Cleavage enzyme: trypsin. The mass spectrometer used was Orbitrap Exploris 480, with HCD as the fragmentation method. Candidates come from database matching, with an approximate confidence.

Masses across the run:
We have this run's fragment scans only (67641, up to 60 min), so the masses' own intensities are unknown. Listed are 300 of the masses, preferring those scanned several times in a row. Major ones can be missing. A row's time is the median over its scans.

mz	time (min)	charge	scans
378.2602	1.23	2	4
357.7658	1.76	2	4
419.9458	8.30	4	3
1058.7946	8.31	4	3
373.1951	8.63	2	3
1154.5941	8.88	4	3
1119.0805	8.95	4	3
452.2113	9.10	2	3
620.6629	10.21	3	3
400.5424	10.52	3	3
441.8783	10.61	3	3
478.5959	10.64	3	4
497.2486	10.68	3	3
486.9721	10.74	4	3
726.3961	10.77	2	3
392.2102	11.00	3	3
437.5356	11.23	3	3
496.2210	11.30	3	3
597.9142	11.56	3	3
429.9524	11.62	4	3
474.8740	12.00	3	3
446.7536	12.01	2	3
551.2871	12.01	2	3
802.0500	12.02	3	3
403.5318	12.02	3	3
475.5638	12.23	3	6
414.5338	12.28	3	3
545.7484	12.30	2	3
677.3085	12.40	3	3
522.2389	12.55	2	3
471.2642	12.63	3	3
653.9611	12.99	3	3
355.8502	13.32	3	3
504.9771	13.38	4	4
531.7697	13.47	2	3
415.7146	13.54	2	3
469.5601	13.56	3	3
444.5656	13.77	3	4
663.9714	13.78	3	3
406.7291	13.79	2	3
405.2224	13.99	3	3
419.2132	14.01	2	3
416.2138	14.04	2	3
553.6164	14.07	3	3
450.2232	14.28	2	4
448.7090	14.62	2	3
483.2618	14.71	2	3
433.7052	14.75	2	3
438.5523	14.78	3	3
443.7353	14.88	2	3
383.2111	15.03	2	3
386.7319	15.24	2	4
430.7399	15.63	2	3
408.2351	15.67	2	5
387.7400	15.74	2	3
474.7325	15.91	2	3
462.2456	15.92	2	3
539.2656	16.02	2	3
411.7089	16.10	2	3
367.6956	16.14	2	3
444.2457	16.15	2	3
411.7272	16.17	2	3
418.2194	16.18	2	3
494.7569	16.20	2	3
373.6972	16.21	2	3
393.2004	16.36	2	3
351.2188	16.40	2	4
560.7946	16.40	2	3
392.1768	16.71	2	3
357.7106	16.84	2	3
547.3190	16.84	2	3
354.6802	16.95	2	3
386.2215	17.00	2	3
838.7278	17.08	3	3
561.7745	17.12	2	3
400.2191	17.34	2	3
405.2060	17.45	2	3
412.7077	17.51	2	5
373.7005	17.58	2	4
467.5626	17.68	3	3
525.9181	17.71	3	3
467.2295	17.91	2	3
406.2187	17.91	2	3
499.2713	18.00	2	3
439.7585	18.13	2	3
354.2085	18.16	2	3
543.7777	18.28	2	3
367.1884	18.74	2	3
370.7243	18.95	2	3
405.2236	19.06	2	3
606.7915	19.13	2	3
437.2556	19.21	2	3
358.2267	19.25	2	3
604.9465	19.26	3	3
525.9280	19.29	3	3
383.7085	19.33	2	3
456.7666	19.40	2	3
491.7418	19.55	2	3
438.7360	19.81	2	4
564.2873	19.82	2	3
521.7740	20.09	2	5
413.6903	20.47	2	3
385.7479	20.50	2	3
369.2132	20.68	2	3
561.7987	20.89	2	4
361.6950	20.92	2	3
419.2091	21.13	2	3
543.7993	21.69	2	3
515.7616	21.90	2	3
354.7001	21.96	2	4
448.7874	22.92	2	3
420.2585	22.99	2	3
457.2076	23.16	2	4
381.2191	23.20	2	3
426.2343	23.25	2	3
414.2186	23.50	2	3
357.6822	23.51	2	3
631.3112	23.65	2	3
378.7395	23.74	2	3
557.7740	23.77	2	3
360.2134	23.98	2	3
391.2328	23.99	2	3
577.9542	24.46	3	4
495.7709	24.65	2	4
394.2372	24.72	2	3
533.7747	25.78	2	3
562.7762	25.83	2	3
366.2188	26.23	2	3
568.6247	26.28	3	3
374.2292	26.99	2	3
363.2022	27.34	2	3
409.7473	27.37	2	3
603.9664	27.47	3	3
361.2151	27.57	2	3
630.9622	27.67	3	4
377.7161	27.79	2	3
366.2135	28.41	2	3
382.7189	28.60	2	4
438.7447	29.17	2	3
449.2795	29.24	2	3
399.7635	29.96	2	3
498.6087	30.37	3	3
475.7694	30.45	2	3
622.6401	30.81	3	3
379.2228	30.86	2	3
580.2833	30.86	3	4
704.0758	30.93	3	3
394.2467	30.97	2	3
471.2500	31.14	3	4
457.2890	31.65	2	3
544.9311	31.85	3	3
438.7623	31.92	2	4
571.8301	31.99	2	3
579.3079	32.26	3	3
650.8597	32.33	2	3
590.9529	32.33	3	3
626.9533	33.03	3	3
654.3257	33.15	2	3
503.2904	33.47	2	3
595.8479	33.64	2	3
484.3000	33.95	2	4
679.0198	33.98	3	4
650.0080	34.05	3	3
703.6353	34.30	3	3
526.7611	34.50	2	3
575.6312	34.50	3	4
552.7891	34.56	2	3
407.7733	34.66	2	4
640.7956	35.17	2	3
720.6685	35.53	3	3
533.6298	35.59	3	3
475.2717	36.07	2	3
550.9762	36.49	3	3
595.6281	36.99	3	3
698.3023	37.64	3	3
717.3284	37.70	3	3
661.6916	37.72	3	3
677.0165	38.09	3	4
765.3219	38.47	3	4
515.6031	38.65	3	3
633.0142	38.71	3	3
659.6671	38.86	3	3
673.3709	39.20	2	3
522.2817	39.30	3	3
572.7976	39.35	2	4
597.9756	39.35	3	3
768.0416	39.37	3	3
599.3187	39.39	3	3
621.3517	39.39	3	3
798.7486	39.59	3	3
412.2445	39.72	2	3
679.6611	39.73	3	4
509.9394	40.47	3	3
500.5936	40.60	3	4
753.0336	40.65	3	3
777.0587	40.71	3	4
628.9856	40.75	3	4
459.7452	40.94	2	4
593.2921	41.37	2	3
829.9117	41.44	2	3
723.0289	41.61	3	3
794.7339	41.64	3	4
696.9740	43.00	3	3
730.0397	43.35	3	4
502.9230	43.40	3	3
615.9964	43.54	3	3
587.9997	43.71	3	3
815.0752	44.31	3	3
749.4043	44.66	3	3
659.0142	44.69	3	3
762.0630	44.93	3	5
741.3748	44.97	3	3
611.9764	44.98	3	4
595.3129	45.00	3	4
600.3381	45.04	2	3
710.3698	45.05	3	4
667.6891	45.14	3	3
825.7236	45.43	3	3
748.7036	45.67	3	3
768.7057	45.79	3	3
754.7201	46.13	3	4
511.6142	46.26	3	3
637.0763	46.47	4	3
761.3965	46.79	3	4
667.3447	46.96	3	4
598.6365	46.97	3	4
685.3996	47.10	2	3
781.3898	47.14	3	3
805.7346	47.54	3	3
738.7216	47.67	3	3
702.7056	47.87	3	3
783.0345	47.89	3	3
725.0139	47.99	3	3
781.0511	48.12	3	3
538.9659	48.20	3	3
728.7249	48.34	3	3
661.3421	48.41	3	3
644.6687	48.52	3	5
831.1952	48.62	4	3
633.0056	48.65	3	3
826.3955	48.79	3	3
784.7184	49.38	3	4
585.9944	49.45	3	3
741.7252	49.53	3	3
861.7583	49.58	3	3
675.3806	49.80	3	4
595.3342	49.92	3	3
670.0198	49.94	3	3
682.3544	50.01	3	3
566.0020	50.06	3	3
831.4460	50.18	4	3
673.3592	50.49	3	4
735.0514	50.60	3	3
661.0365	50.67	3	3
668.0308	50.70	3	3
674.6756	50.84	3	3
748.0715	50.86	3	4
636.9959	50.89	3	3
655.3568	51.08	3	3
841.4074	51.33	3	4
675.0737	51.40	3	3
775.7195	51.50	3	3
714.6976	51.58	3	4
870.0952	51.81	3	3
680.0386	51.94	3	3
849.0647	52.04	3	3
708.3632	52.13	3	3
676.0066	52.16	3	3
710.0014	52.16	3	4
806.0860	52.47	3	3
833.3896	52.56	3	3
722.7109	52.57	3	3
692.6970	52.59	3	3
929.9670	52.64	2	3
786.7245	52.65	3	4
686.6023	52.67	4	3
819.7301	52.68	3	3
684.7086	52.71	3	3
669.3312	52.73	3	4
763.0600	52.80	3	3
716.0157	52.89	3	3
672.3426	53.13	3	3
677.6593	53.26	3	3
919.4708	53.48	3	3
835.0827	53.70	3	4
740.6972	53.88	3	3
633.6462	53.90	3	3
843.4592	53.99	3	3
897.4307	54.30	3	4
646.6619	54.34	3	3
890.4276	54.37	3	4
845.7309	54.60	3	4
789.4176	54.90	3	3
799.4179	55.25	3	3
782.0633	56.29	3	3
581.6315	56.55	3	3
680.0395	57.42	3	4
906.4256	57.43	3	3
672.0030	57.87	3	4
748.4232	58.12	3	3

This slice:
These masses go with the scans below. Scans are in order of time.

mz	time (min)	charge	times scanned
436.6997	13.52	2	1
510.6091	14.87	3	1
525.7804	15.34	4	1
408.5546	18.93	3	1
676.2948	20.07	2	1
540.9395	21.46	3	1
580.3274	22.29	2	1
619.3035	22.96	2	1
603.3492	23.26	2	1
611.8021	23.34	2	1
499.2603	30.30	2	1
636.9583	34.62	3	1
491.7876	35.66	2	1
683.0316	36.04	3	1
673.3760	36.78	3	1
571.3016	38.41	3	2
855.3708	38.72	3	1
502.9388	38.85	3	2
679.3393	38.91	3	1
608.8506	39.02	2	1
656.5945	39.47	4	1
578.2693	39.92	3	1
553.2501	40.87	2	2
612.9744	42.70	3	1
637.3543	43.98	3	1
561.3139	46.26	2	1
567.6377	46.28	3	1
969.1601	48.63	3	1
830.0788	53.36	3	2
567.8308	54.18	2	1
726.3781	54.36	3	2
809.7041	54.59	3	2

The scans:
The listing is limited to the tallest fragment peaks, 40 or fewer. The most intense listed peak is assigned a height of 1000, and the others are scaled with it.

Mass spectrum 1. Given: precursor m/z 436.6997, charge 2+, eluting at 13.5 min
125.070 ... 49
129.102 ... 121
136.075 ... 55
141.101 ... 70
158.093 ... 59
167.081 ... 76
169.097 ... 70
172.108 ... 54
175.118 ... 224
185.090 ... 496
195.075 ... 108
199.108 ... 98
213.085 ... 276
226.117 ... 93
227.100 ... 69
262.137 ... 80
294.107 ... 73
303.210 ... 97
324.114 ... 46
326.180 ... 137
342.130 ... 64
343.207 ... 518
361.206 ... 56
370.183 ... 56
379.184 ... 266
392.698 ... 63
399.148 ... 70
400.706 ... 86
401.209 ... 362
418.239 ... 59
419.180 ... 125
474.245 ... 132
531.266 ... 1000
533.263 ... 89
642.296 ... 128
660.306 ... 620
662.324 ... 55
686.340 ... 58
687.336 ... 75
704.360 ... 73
Match: DPEGMPAR
Reliability: firm, 99%
Assigned peaks:
ion	m/z
int(PA-CO)	141.101
y1-NH3	158.093
int(PA)	169.097
y1	175.118
a2	185.090
b2-H2O	195.075
int(PE-CO)	199.108
b2	213.085
int(PE)	227.100
b3-H2O	324.114
y3-NH3	326.180
b3	342.130
y3	343.207
y7 2+	379.184
b4	399.148
y4	474.245
y5	531.266
y6-H2O	642.296
y6	660.306

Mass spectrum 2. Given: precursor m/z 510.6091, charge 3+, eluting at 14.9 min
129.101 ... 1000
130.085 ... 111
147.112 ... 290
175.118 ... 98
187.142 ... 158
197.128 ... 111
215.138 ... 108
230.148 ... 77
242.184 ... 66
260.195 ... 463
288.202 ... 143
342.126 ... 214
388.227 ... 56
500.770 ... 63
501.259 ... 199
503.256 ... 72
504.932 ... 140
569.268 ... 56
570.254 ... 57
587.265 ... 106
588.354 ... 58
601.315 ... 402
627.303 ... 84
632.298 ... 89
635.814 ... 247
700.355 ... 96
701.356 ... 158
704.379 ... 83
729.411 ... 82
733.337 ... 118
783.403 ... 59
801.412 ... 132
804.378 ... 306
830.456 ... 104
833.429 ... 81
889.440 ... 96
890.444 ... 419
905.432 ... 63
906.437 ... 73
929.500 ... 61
Match: KGNEGTITKPEDLK
Reliability: good, 90%
Assigned peaks:
ion	m/z
y1-H2O	129.101
y1-NH3	130.085
y1	147.112
y2-H2O	242.184
y2	260.195
int(PED)	342.126
precursor-NH3 3+	504.932
b6-H2O	569.268
y5	601.315
b12-NH3 2+	627.303
b12 2+	635.814
b7	700.355
y13 2+	701.356
y6	729.411
b8	801.412
y7	830.456
b9	929.500

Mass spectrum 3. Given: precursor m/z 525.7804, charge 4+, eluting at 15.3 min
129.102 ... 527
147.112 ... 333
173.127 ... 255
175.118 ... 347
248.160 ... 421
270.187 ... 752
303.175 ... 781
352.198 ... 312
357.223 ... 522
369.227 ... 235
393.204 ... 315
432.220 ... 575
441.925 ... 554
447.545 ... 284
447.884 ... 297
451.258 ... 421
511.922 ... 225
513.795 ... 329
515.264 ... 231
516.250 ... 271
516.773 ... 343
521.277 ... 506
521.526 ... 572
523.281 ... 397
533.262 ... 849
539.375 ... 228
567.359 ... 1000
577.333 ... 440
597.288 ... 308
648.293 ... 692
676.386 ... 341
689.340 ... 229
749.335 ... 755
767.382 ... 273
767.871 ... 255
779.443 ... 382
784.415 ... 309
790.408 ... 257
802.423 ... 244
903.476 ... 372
Match: SLRPLPDKHHGLTDTEQR
Reliability: firm, 99%
Assigned peaks:
ion	m/z
a2	173.127
y1	175.118
y2	303.175
b3	357.223
y3	432.220
b12 3+	451.258
y13 3+	511.922
b9-H2O 2+	513.795
y4-H2O	515.264
y4-NH3	516.250
precursor-H2O 4+	521.277
precursor-NH3 4+	521.526
b14 3+	523.281
y4	533.262
b5	567.359
y10 2+	597.288
y5	648.293
b12 2+	676.386
y6	749.335
y13 2+	767.382
b7	779.443
b14 2+	784.415

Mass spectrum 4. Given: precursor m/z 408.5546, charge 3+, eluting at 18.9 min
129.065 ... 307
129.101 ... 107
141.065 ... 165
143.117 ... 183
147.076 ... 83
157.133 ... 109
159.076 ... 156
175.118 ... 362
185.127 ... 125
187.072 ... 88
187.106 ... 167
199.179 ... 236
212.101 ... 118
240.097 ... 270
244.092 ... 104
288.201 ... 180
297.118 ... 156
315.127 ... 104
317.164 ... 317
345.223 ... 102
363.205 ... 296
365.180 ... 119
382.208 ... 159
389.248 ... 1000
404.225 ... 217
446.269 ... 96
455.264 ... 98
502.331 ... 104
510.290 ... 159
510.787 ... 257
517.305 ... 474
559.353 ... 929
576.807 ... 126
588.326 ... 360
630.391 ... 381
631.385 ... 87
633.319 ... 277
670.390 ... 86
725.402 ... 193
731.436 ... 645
Match: ADQALHAATGLR
Reliability: firm, 99%
Assigned peaks:
ion	m/z
a2	159.076
y1	175.118
b2	187.072
y2	288.201
b3-H2O	297.118
b3	315.127
y3	345.223
y7 2+	363.205
y4	446.269
y9 2+	455.264
y10-H2O 2+	510.290
y5	517.305
y11 2+	576.807
y7	725.402

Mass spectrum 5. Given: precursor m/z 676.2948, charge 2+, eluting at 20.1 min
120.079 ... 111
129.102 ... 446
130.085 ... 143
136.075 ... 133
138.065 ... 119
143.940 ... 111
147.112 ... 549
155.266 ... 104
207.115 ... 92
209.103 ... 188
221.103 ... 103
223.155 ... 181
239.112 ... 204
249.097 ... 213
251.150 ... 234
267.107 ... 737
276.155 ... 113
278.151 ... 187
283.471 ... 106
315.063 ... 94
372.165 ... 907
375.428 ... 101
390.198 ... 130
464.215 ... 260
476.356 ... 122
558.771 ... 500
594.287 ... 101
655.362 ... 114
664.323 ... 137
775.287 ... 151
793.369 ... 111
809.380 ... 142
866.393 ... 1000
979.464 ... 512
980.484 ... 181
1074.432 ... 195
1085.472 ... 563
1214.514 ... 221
Match: HEYEESIGEMK
Reliability: firm, 99%
Assigned peaks:
ion	m/z
y1-H2O	129.102
y1-NH3	130.085
imm Y	136.075
y1	147.112
a2	239.112
b2-H2O	249.097
b2	267.107
y2	278.151
y4	464.215
y6	664.323
b6	775.287
y7	793.369
b9	1074.432
y9	1085.472
y10	1214.514

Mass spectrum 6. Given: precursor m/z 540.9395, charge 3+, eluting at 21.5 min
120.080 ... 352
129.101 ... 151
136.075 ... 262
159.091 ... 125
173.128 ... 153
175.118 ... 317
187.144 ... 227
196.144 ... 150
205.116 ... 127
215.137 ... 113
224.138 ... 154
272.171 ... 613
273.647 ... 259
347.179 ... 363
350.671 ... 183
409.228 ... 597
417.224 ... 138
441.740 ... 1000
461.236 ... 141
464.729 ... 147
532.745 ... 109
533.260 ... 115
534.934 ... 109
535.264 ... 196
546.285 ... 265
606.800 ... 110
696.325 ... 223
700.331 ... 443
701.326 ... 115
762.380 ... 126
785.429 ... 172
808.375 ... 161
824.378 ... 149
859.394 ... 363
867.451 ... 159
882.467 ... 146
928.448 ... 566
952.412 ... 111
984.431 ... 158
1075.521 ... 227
Match: PYRPADIDFHHPR
Reliability: firm, 99%
Assigned peaks:
ion	m/z
imm F	120.080
imm Y	136.075
y1	175.118
y3 2+	205.116
y2	272.171
y4 2+	273.647
y5 2+	347.179
b6 2+	350.671
y3	409.228
b3	417.224
y7 2+	461.236
b8 2+	464.729
precursor-H2O 3+	534.934
precursor-NH3 3+	535.264
y4	546.285
b10 2+	606.800
b6	700.331
y12 2+	762.380
y6	808.375
b8	928.448
b9	1075.521

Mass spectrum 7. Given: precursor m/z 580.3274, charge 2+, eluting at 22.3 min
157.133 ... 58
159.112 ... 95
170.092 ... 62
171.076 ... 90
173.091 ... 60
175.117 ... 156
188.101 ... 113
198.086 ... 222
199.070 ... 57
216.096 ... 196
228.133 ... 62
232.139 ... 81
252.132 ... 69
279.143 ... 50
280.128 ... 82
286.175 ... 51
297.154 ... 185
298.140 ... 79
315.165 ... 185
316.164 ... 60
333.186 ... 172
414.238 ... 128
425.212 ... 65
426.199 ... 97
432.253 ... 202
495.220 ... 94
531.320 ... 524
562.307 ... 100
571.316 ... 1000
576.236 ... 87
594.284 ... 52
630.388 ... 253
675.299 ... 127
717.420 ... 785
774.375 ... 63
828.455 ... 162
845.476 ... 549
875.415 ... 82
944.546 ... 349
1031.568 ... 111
Match: QSVQSVVVSAR
Reliability: firm, 99%
Assigned peaks:
ion	m/z
y1	175.117
a2	188.101
b2-H2O	198.086
b2-NH3	199.070
b2	216.096
int(VQ)	228.133
int(SVV)	286.175
b3-H2O	297.154
b3-NH3	298.140
b3	315.165
y3	333.186
y8-H2O 2+	414.238
b4-H2O	425.212
b4-NH3	426.199
y4	432.253
y5	531.320
precursor-H2O 2+	571.316
y6	630.388
y7	717.420
y8-NH3	828.455
y8	845.476
y9	944.546
y10	1031.568

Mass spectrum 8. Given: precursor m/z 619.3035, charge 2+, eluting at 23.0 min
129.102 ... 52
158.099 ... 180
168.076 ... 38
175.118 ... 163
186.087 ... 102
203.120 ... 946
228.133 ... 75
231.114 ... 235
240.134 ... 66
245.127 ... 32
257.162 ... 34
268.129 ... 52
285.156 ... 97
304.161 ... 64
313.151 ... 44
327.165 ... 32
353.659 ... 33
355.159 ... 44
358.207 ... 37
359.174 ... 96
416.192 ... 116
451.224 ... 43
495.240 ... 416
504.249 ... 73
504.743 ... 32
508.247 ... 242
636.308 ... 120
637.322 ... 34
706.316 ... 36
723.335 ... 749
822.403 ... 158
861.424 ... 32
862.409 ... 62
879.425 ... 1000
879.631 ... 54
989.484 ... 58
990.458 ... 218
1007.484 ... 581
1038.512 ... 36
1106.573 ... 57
Match: MVQGVSQGFER
Reliability: firm, 99%
Assigned peaks:
ion	m/z
y1	175.118
int(QG)	186.087
a2	203.120
int(VQ)	228.133
b2	231.114
int(VQG)	285.156
y2	304.161
y6-NH3 2+	353.659
b3	359.174
b4	416.192
y3	451.224
y9-H2O 2+	495.240
y9 2+	504.249
y4	508.247
y5	636.308
y6-NH3	706.316
y6	723.335
y7	822.403
y8-H2O	861.424
y8-NH3	862.409
y8	879.425
y9-H2O	989.484
y9-NH3	990.458
y9	1007.484

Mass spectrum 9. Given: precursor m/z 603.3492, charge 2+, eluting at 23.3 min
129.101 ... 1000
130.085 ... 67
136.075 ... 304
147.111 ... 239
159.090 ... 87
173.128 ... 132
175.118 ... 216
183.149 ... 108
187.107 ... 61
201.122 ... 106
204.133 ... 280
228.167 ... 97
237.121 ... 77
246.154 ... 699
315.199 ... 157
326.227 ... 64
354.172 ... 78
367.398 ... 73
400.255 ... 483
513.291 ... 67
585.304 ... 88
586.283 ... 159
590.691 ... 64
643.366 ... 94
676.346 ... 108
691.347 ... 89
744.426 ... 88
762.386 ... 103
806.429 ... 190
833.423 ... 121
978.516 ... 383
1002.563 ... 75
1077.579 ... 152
Match: KVSFTGSVPVGK
Reliability: firm, 99%
Assigned peaks:
ion	m/z
y1-H2O	129.101
y1-NH3	130.085
y1	147.111
y2-NH3	187.107
y2	204.133
b2	228.167
b3	315.199
y4	400.255
y7	643.366
y8	744.426
b8	806.429
y10	978.516
b10	1002.563
y11	1077.579

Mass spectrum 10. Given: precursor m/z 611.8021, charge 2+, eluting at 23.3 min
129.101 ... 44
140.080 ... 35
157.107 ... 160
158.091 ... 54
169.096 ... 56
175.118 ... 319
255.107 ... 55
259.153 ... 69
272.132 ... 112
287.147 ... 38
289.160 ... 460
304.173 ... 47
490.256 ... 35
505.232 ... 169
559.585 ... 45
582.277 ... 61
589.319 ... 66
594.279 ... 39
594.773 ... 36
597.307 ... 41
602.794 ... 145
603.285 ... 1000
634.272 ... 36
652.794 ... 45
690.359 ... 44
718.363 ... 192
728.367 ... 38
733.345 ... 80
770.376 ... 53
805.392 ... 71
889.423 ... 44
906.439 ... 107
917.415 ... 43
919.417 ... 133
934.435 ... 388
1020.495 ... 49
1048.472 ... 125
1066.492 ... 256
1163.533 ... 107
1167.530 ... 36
Match: RFWVESENR
Reliability: firm, 99%
Assigned peaks:
ion	m/z
y1-H2O	157.107
y1-NH3	158.091
y1	175.118
y2-NH3	272.132
b2-NH3	287.147
y2	289.160
b2	304.173
b3	490.256
y4	505.232
b4	589.319
precursor-H2O 2+	602.794
precursor-NH3 2+	603.285
y5	634.272
b5	718.363
y6	733.345
b6	805.392
a7	906.439
b7-NH3	917.415
y7	919.417
b7	934.435
b8	1048.472
y8	1066.492

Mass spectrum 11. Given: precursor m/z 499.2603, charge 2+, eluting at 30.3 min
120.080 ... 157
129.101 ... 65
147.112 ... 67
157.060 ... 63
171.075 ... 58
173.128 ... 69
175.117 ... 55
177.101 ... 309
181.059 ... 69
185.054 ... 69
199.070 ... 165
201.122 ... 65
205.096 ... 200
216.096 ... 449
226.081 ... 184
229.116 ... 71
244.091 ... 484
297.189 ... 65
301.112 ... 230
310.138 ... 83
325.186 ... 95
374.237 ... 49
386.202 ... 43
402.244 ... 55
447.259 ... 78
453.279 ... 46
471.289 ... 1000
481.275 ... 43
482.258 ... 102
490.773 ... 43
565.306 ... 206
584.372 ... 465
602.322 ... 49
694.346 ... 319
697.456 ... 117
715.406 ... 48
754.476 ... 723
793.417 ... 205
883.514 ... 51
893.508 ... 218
Match: GFVEYINR
Reliability: firm, 99%
Assigned peaks:
ion	m/z
imm F	120.080
y1	175.117
a2	177.101
b2	205.096
y3	402.244
y4	565.306
y5	694.346
y6	793.417
Probably co-isolated: NEGILPGGLK, 2+, precursor 499.29. Ions: y1 147.112, b2 244.091, b3 301.112, y4 374.237, y5 471.289, y6 584.372, y7 697.456, y8 754.476, y9 883.514

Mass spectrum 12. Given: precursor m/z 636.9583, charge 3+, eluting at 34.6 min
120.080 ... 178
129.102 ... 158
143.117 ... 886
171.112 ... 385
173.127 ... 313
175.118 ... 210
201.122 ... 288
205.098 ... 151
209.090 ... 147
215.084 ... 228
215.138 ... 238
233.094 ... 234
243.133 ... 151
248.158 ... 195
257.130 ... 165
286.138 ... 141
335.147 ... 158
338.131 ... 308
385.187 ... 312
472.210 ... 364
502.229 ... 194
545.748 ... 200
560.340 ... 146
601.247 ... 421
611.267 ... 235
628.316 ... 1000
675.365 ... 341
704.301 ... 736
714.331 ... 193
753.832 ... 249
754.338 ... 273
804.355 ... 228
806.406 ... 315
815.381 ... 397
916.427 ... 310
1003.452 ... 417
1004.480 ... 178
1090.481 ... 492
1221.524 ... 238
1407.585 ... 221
Match: GLMTVGEMSSTTLEHC[+57.0215]R
Reliability: firm, 99%
Assigned peaks:
ion	m/z
a2	143.117
b2	171.112
int(TV-CO)	173.127
y1	175.118
int(TV)	201.122
int(MT-CO)	205.098
int(MT-H2O)	215.084
int(TL)	215.138
int(MT)	233.094
int(LE)	243.133
int(VGE)	286.138
y2	335.147
b4-H2O	385.187
y3	472.210
y8 2+	502.229
y9 2+	545.748
y4	601.247
y10 2+	611.267
y12 2+	704.301
y5	714.331
y13 2+	753.832
y13 2+ iso1	754.338
y14 2+	804.355
y6	815.381
y7	916.427
y8	1003.452
y9	1090.481
y10	1221.524
y12	1407.585

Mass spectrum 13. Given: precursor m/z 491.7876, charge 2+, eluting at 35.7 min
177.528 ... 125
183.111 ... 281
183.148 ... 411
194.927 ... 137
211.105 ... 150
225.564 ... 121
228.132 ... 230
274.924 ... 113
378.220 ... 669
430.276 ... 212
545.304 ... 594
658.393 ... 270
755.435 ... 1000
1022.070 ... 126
Match: LNPIDALAR
Reliability: firm, 99%
Assigned peaks:
ion	m/z
b2-NH3	211.105
b2	228.132
y7 2+	378.220
y4	430.276
y5	545.304
y6	658.393
y7	755.435

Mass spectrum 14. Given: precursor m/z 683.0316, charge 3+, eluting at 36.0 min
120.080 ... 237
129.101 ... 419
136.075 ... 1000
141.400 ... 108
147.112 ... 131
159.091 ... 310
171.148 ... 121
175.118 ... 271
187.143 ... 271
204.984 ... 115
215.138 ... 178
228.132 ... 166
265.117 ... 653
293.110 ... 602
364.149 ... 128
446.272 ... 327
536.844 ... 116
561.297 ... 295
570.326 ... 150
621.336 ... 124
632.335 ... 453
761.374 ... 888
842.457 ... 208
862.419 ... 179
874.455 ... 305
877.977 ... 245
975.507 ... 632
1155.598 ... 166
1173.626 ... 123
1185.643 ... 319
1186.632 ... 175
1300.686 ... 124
Match: YEAGVVKDPITIEADATVR
Reliability: firm, 99%
Assigned peaks:
ion	m/z
imm Y	136.075
y1	175.118
int(IT-CO)	187.143
int(IT)	215.138
int(AGV)	228.132
a2	265.117
b2	293.110
b3	364.149
y4	446.272
y5	561.297
y6	632.335
y7	761.374
y16 2+	842.457
b8	862.419
y8	874.455
y17 2+	877.977
y9	975.507
b11-H2O	1155.598
b11	1173.626
y11	1185.643
y12	1300.686

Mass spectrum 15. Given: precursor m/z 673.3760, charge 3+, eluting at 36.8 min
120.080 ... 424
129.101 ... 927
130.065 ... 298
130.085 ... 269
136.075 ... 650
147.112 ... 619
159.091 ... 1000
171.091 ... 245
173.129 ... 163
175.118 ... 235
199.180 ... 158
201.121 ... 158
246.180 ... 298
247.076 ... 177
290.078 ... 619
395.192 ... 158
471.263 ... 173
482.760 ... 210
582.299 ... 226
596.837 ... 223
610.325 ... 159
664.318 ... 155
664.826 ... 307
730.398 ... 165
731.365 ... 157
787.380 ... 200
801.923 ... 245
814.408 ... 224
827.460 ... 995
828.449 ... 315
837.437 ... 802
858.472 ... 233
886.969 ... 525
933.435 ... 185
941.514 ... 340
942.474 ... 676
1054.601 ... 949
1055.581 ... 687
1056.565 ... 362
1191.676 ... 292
Match: IRPQDIAFLHPGQEAVVK
Reliability: firm, 99%
Assigned peaks:
ion	m/z
imm F	120.080
y1-H2O	129.101
y1-NH3	130.085
y1	147.112
y3 2+	173.129
b3-H2O 2+	175.118
y2	246.180
b8 2+	471.263
y9 2+	482.760
b5	610.325
y7	730.398
b14 2+	801.923
y8	827.460
b15-H2O 2+	828.449
b15 2+	837.437
b16 2+	886.969
b8	941.514
b9	1054.601
b10	1191.676

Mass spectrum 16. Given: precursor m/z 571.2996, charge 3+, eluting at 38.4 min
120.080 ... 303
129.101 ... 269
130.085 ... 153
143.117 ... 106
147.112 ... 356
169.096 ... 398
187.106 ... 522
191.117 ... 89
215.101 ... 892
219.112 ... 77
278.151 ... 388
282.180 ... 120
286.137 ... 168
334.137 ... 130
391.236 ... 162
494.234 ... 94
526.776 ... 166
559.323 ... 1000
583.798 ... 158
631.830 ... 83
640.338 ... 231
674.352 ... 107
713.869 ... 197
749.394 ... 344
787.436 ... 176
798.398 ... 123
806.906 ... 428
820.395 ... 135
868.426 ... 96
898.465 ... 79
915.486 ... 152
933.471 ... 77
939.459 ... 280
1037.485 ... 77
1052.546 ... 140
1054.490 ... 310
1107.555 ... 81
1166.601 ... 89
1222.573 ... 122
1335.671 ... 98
Match: VDAFLNHQIDPALMK
Reliability: firm, 99%
Assigned peaks:
ion	m/z
imm F	120.080
y1-H2O	129.101
y1-NH3	130.085
y1	147.112
int(PA)	169.096
a2	187.106
int(AF-CO)	191.117
b2	215.101
int(AF)	219.112
y2	278.151
int(PAL)	282.180
b3	286.137
int(DAF)	334.137
y3	391.236
int(HQID)	494.234
y9 2+	526.776
y5	559.323
y10 2+	583.798
y11-NH3 2+	631.830
y11 2+	640.338
y6	674.352
y12 2+	713.869
y13 2+	749.394
y7	787.436
y14-NH3 2+	798.398
y14 2+	806.906
y8-NH3	898.465
y8	915.486
y9	1052.546
y10	1166.601

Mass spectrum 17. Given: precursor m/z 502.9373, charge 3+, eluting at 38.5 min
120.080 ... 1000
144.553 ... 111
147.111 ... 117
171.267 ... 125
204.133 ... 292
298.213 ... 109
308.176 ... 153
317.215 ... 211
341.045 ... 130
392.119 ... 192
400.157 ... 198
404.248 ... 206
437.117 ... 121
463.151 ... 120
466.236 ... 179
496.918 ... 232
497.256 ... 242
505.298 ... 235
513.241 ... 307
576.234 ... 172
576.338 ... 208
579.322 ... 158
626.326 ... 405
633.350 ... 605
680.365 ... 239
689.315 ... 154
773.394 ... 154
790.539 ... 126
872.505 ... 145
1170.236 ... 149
Match: FDHLLFTGATSIGK
Reliability: firm, 99%
Assigned peaks:
ion	m/z
imm F	120.080
y1	147.111
y2	204.133
y7-H2O 2+	308.176
y3	317.215
b3	400.157
y4	404.248
b8 2+	466.236
precursor-NH3 3+	497.256
y5	505.298
b4	513.241
y6	576.338
b5	626.326
y7	633.350
y13 2+	680.365
b6	773.394

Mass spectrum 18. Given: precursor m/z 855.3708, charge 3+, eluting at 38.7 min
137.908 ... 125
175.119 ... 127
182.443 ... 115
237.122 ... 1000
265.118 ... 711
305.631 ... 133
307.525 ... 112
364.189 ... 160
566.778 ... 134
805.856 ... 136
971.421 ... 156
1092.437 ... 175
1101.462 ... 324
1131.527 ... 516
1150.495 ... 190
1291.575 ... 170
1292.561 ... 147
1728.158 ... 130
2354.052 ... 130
Match: TYVEMENSTFAC[+57.0215]PGHQGGEFFR
Reliability: good, 90%
Assigned peaks:
ion	m/z
y1	175.119
a2	237.122
b2	265.118
b3	364.189
y14 2+	805.856
y19-NH3 2+	1092.437
y10	1131.527
y20 2+	1150.495
y11	1291.575

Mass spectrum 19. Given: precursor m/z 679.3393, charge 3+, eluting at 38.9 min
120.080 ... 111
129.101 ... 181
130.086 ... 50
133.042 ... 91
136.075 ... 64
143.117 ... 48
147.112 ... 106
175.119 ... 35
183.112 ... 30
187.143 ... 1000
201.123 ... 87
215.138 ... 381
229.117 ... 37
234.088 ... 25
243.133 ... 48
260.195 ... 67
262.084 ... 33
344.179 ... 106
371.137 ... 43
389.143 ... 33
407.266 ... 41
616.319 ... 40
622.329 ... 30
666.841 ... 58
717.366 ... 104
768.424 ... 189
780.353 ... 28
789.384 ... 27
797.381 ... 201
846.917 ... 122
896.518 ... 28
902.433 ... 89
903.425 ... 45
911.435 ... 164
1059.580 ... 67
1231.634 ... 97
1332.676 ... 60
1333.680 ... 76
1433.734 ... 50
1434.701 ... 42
Match: TLEVC[+57.0215]TTGDYKPYTFLK
Reliability: firm, 99%
Assigned peaks:
ion	m/z
imm F	120.080
y1-H2O	129.101
y1-NH3	130.086
imm C(cam)	133.042
imm Y	136.075
y1	147.112
a2	187.143
int(EV-CO)	201.123
b2	215.138
int(EV)	229.117
int(C[+57.0215]T-CO)	234.088
int(LE)	243.133
y2	260.195
int(C[+57.0215]T)	262.084
b3	344.179
y3	407.266
y10 2+	616.319
y11 2+	666.841
y12 2+	717.366
y6	768.424
y13 2+	797.381
y14 2+	846.917
y7	896.518
y15-H2O 2+	902.433
y15 2+	911.435
y8	1059.580
y10	1231.634
y11	1332.676
y11 iso1	1333.680
y12	1433.734

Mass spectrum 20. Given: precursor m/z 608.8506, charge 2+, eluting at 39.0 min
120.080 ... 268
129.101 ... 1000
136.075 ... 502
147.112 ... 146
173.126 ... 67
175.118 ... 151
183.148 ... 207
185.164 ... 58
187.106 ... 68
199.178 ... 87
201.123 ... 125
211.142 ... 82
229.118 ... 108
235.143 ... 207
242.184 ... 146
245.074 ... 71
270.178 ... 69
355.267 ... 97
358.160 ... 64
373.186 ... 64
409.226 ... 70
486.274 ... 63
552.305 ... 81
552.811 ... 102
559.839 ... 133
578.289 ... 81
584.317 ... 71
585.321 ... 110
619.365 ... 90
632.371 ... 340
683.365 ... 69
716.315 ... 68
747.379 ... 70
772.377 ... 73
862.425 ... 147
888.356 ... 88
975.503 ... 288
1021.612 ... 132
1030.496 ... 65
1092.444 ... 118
Match: LKIDDPFQLK
Reliability: firm, 99%
Assigned peaks:
ion	m/z
imm F	120.080
y1-H2O	129.101
y1	147.112
b2	242.184
b3	355.267
int(PFQ)	373.186
y9 2+	552.305
y9 2+ iso1	552.811
b5	585.321
y5	632.371
y7	862.425
y8	975.503

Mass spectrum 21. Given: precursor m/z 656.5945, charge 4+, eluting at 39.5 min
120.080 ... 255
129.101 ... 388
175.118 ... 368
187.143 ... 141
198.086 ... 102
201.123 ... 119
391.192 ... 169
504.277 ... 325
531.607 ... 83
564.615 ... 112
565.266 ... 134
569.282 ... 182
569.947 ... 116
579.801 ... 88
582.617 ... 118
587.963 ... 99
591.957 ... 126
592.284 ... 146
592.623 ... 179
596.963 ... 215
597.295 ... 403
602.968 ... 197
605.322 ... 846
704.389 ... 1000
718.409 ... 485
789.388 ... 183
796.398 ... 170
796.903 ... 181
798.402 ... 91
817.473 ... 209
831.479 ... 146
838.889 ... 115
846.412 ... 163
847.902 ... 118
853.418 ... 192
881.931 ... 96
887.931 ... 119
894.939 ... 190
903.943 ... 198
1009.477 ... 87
Match: KNVSDGIAHVHASFNNTIITITDR
Reliability: good, 90%
Assigned peaks:
ion	m/z
imm F	120.080
y1	175.118
y3	391.192
y4	504.277
b16 3+	564.615
b11 2+	579.801
y5	605.322
y6	718.409
b15 2+	789.388
y7	831.479
b16 2+	846.412
b17-H2O 2+	887.931

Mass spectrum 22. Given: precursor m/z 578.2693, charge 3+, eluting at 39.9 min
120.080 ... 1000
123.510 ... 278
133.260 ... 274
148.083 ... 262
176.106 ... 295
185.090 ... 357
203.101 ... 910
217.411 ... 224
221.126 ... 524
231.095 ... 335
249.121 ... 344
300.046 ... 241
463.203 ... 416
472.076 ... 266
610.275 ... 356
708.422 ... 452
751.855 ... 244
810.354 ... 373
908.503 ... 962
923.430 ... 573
Match: TEAEEHLLEAFC[+57.0215]AGR
Reliability: good, 90%
Assigned peaks:
ion	m/z
imm F	120.080
a2	203.101
b2	231.095
y4	463.203
y5	610.275
y13 2+	751.855
b7	810.354
b8	923.430

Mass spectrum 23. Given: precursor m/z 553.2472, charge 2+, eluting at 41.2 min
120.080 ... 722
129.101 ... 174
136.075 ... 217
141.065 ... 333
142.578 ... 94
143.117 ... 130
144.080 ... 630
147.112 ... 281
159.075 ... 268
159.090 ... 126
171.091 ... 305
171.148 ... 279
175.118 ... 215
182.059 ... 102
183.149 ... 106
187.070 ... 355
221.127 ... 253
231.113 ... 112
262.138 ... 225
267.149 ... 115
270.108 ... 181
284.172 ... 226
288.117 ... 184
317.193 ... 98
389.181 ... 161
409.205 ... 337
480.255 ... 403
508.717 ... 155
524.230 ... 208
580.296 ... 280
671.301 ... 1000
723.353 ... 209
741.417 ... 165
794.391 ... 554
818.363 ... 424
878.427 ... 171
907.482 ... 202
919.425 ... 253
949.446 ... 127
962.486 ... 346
Match: ADTFFDFDK
Reliability: firm, 99%
Assigned peaks:
ion	m/z
imm F	120.080
y1-H2O	129.101
y1	147.112
a2	159.075
b2	187.070
y2	262.138
b3-H2O	270.108
b3	288.117
y3	409.205
y8-H2O 2+	508.717
y4	524.230
y5	671.301
y6	818.363
y7	919.425

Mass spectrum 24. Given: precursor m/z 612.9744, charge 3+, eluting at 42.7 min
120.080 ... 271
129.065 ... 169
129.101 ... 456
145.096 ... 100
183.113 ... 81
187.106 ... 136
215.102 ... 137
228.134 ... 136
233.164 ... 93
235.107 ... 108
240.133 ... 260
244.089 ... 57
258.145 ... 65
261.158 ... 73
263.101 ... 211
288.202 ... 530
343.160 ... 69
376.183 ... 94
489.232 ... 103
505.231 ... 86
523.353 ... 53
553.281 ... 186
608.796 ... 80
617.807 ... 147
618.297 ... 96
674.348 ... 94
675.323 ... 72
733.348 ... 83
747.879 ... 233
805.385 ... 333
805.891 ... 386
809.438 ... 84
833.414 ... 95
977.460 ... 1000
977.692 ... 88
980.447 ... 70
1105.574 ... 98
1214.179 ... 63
Match: GAVDFLEKPFNESDLR
Reliability: firm, 99%
Assigned peaks:
ion	m/z
imm F	120.080
b2	129.065
int(VD-CO)	187.106
int(VD)	215.102
b3	228.134
int(FL-CO)	233.164
int(DF-CO)	235.107
int(EK-H2O)	240.133
int(EK)	258.145
int(FL)	261.158
int(DF)	263.101
y2	288.202
b4	343.160
int(DFL)	376.183
y8 2+	489.232
y9 2+	553.281
y10-H2O 2+	608.796
y10 2+	617.807
y11 2+	674.348
y6	733.348
y12 2+	747.879
y13 2+	805.385
y13 2+ iso1	805.891
y8	977.460
y9	1105.574

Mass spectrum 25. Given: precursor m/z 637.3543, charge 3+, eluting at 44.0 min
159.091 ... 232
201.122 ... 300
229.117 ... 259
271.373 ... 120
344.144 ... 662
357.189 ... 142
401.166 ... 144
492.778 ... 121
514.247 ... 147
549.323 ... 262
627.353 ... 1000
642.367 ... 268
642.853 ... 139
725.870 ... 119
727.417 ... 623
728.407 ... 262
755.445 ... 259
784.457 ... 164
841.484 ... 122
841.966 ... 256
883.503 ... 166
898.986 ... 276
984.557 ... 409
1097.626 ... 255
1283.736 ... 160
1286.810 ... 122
Match: LDDLGLWLTQKPGQVAR
Reliability: firm, 99%
Assigned peaks:
ion	m/z
imm W	159.091
a2	201.122
b2	229.117
b3	344.144
int(GLW)	357.189
int(DDLG)	401.166
y9 2+	492.778
b5	514.247
y10 2+	549.323
y6	627.353
y11 2+	642.367
y13 2+	727.417
y7	755.445
y15 2+	841.484
y8	883.503
y16 2+	898.986
y9	984.557
y10	1097.626
y11	1283.736

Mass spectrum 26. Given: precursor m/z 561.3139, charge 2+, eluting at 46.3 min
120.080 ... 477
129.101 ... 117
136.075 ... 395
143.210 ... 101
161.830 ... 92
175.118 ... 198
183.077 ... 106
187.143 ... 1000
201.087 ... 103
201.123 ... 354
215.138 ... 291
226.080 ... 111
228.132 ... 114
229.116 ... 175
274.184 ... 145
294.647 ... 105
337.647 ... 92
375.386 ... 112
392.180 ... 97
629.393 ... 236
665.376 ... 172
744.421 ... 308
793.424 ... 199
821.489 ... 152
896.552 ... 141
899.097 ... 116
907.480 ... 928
Match: TLYDLLEVR
Reliability: firm, 99%
Assigned peaks:
ion	m/z
imm Y	136.075
y1	175.118
a2	187.143
int(DL-CO)	201.123
b2	215.138
int(DL)	229.116
y2	274.184
int(LYD)	392.180
y5	629.393
y6	744.421
y7	907.480

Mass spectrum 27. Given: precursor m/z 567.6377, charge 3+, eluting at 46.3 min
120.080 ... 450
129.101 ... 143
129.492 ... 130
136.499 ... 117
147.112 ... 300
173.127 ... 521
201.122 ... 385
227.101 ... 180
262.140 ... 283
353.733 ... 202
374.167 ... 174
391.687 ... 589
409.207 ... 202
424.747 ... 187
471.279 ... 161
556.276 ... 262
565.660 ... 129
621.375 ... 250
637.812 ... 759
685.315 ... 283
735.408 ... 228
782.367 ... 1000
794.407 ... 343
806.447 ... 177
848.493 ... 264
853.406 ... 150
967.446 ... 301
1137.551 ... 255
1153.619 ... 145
Match: LSILHGLNAPEFFDK
Reliability: firm, 99%
Assigned peaks:
ion	m/z
imm F	120.080
y1-H2O	129.101
y1	147.112
a2	173.127
b2	201.122
int(PE)	227.101
y2	262.140
int(PEF)	374.167
y6 2+	391.687
y3	409.207
b8 2+	424.747
y4	556.276
y11 2+	637.812
y5	685.315
y6	782.367
y14 2+	794.407
b8	848.493
y7	853.406
y8	967.446
y10	1137.551

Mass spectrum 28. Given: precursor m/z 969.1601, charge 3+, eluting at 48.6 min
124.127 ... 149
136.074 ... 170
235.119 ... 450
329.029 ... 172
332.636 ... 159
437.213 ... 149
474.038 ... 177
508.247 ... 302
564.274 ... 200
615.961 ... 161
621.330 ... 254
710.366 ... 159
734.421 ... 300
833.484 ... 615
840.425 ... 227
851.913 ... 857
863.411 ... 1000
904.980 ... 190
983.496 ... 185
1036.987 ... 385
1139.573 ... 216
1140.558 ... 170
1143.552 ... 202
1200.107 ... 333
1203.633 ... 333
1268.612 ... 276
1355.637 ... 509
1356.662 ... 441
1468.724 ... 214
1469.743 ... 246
Match: EGIHALLVPSADPHLSEYLPGYWQGR
Reliability: good, 90%
Assigned peaks:
ion	m/z
imm Y	136.074
int(PH)	235.119
b4	437.213
b5	508.247
int(PHLSE)	564.274
b6	621.330
b14-H2O 2+	710.366
b7	734.421
b8	833.484
y14 2+	851.913
y7	863.411
y18 2+	1036.987
y9	1139.573
b12	1203.633
y10	1268.612
y11	1355.637
y12	1468.724

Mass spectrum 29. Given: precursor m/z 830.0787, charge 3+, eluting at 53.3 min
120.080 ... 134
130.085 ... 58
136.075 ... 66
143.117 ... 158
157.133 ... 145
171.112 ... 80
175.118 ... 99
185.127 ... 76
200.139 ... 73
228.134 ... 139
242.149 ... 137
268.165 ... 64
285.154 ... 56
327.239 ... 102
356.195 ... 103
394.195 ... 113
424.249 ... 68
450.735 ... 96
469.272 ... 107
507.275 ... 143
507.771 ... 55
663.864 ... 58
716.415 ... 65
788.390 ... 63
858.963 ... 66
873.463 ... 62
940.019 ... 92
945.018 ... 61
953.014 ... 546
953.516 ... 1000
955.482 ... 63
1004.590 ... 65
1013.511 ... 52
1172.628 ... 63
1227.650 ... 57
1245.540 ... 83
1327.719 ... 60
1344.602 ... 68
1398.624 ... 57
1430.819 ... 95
Match: no confident match

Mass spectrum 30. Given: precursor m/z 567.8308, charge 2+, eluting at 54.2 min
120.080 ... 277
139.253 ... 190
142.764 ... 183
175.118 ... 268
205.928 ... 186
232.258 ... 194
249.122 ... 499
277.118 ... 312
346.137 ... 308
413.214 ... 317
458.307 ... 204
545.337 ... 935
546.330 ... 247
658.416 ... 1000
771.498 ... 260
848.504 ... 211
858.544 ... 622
Match: EFSLLSVLAR
Reliability: firm, 99%
Assigned peaks:
ion	m/z
imm F	120.080
y1	175.118
a2	249.122
b2	277.118
b3-H2O	346.137
y4	458.307
y5	545.337
y6	658.416
y7	771.498
y8	858.544

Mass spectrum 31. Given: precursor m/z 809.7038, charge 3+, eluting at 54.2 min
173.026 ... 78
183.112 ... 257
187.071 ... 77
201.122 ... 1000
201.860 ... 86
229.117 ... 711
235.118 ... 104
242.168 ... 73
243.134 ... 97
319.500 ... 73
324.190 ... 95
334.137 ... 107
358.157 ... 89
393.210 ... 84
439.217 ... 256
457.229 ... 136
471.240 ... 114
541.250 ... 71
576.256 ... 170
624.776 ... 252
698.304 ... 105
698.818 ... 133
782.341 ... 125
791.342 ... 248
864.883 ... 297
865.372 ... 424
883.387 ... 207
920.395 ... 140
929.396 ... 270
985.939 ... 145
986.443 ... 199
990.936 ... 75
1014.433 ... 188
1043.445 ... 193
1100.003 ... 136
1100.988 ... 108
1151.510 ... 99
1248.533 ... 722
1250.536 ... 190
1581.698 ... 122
Match: no confident match

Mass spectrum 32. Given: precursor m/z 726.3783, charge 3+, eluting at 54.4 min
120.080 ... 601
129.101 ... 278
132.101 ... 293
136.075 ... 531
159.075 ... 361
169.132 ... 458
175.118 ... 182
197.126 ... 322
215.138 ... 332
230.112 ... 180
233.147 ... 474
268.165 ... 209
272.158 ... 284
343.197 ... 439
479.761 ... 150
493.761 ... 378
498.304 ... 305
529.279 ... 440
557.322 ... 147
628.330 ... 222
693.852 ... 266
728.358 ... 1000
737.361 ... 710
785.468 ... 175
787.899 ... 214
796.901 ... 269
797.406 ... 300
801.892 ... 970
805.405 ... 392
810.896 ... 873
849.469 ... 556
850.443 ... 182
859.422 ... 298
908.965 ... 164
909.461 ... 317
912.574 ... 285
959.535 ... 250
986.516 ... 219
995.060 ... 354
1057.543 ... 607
Match: RLIDFGFHAPTMSFPVAGTL
Reliability: firm, 99%
Assigned peaks:
ion	m/z
imm F	120.080
y1	132.101
int(GT)	159.075
int(PV-CO)	169.132
int(PV)	197.126
y2-H2O	215.138
int(AGT)	230.112
y2	233.147
int(PVA)	268.165
y3-H2O	272.158
y4-H2O	343.197
b8 2+	493.761
b4	498.304
b9 2+	529.279
y6	557.322
b11 2+	628.330
b12 2+	693.852
b13-H2O 2+	728.358
b13 2+	737.361
b14-H2O 2+	801.892
b14 2+	810.896
b7	849.469
b15 2+	859.422
b16 2+	908.965
b16 2+ iso1	909.461
b8	986.516
b9	1057.543

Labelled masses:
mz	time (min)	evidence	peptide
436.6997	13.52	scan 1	DPEGMPAR
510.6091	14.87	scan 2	KGNEGTITKPEDLK
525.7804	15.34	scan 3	SLRPLPDKHHGLTDTEQR
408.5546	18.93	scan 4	ADQALHAATGLR
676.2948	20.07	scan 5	HEYEESIGEMK
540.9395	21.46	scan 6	PYRPADIDFHHPR
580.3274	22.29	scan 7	QSVQSVVVSAR
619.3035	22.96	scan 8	MVQGVSQGFER
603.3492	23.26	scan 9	KVSFTGSVPVGK
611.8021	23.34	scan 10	RFWVESENR
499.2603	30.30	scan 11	GFVEYINR
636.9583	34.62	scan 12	GLMTVGEMSSTTLEHC[+57.0215]R
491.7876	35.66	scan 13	LNPIDALAR
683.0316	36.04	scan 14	YEAGVVKDPITIEADATVR
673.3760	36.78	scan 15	IRPQDIAFLHPGQEAVVK
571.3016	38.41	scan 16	VDAFLNHQIDPALMK
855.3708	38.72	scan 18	TYVEMENSTFAC[+57.0215]PGHQGGEFFR
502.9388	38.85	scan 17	FDHLLFTGATSIGK
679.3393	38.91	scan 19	TLEVC[+57.0215]TTGDYKPYTFLK
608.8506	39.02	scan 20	LKIDDPFQLK
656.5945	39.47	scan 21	KNVSDGIAHVHASFNNTIITITDR
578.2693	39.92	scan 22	TEAEEHLLEAFC[+57.0215]AGR
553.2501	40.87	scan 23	ADTFFDFDK
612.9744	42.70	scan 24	GAVDFLEKPFNESDLR
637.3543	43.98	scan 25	LDDLGLWLTQKPGQVAR
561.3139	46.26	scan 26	TLYDLLEVR
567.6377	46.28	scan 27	LSILHGLNAPEFFDK
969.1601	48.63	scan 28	EGIHALLVPSADPHLSEYLPGYWQGR
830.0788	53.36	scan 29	unknown
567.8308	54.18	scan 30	EFSLLSVLAR
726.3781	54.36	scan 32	RLIDFGFHAPTMSFPVAGTL
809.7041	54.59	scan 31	unknown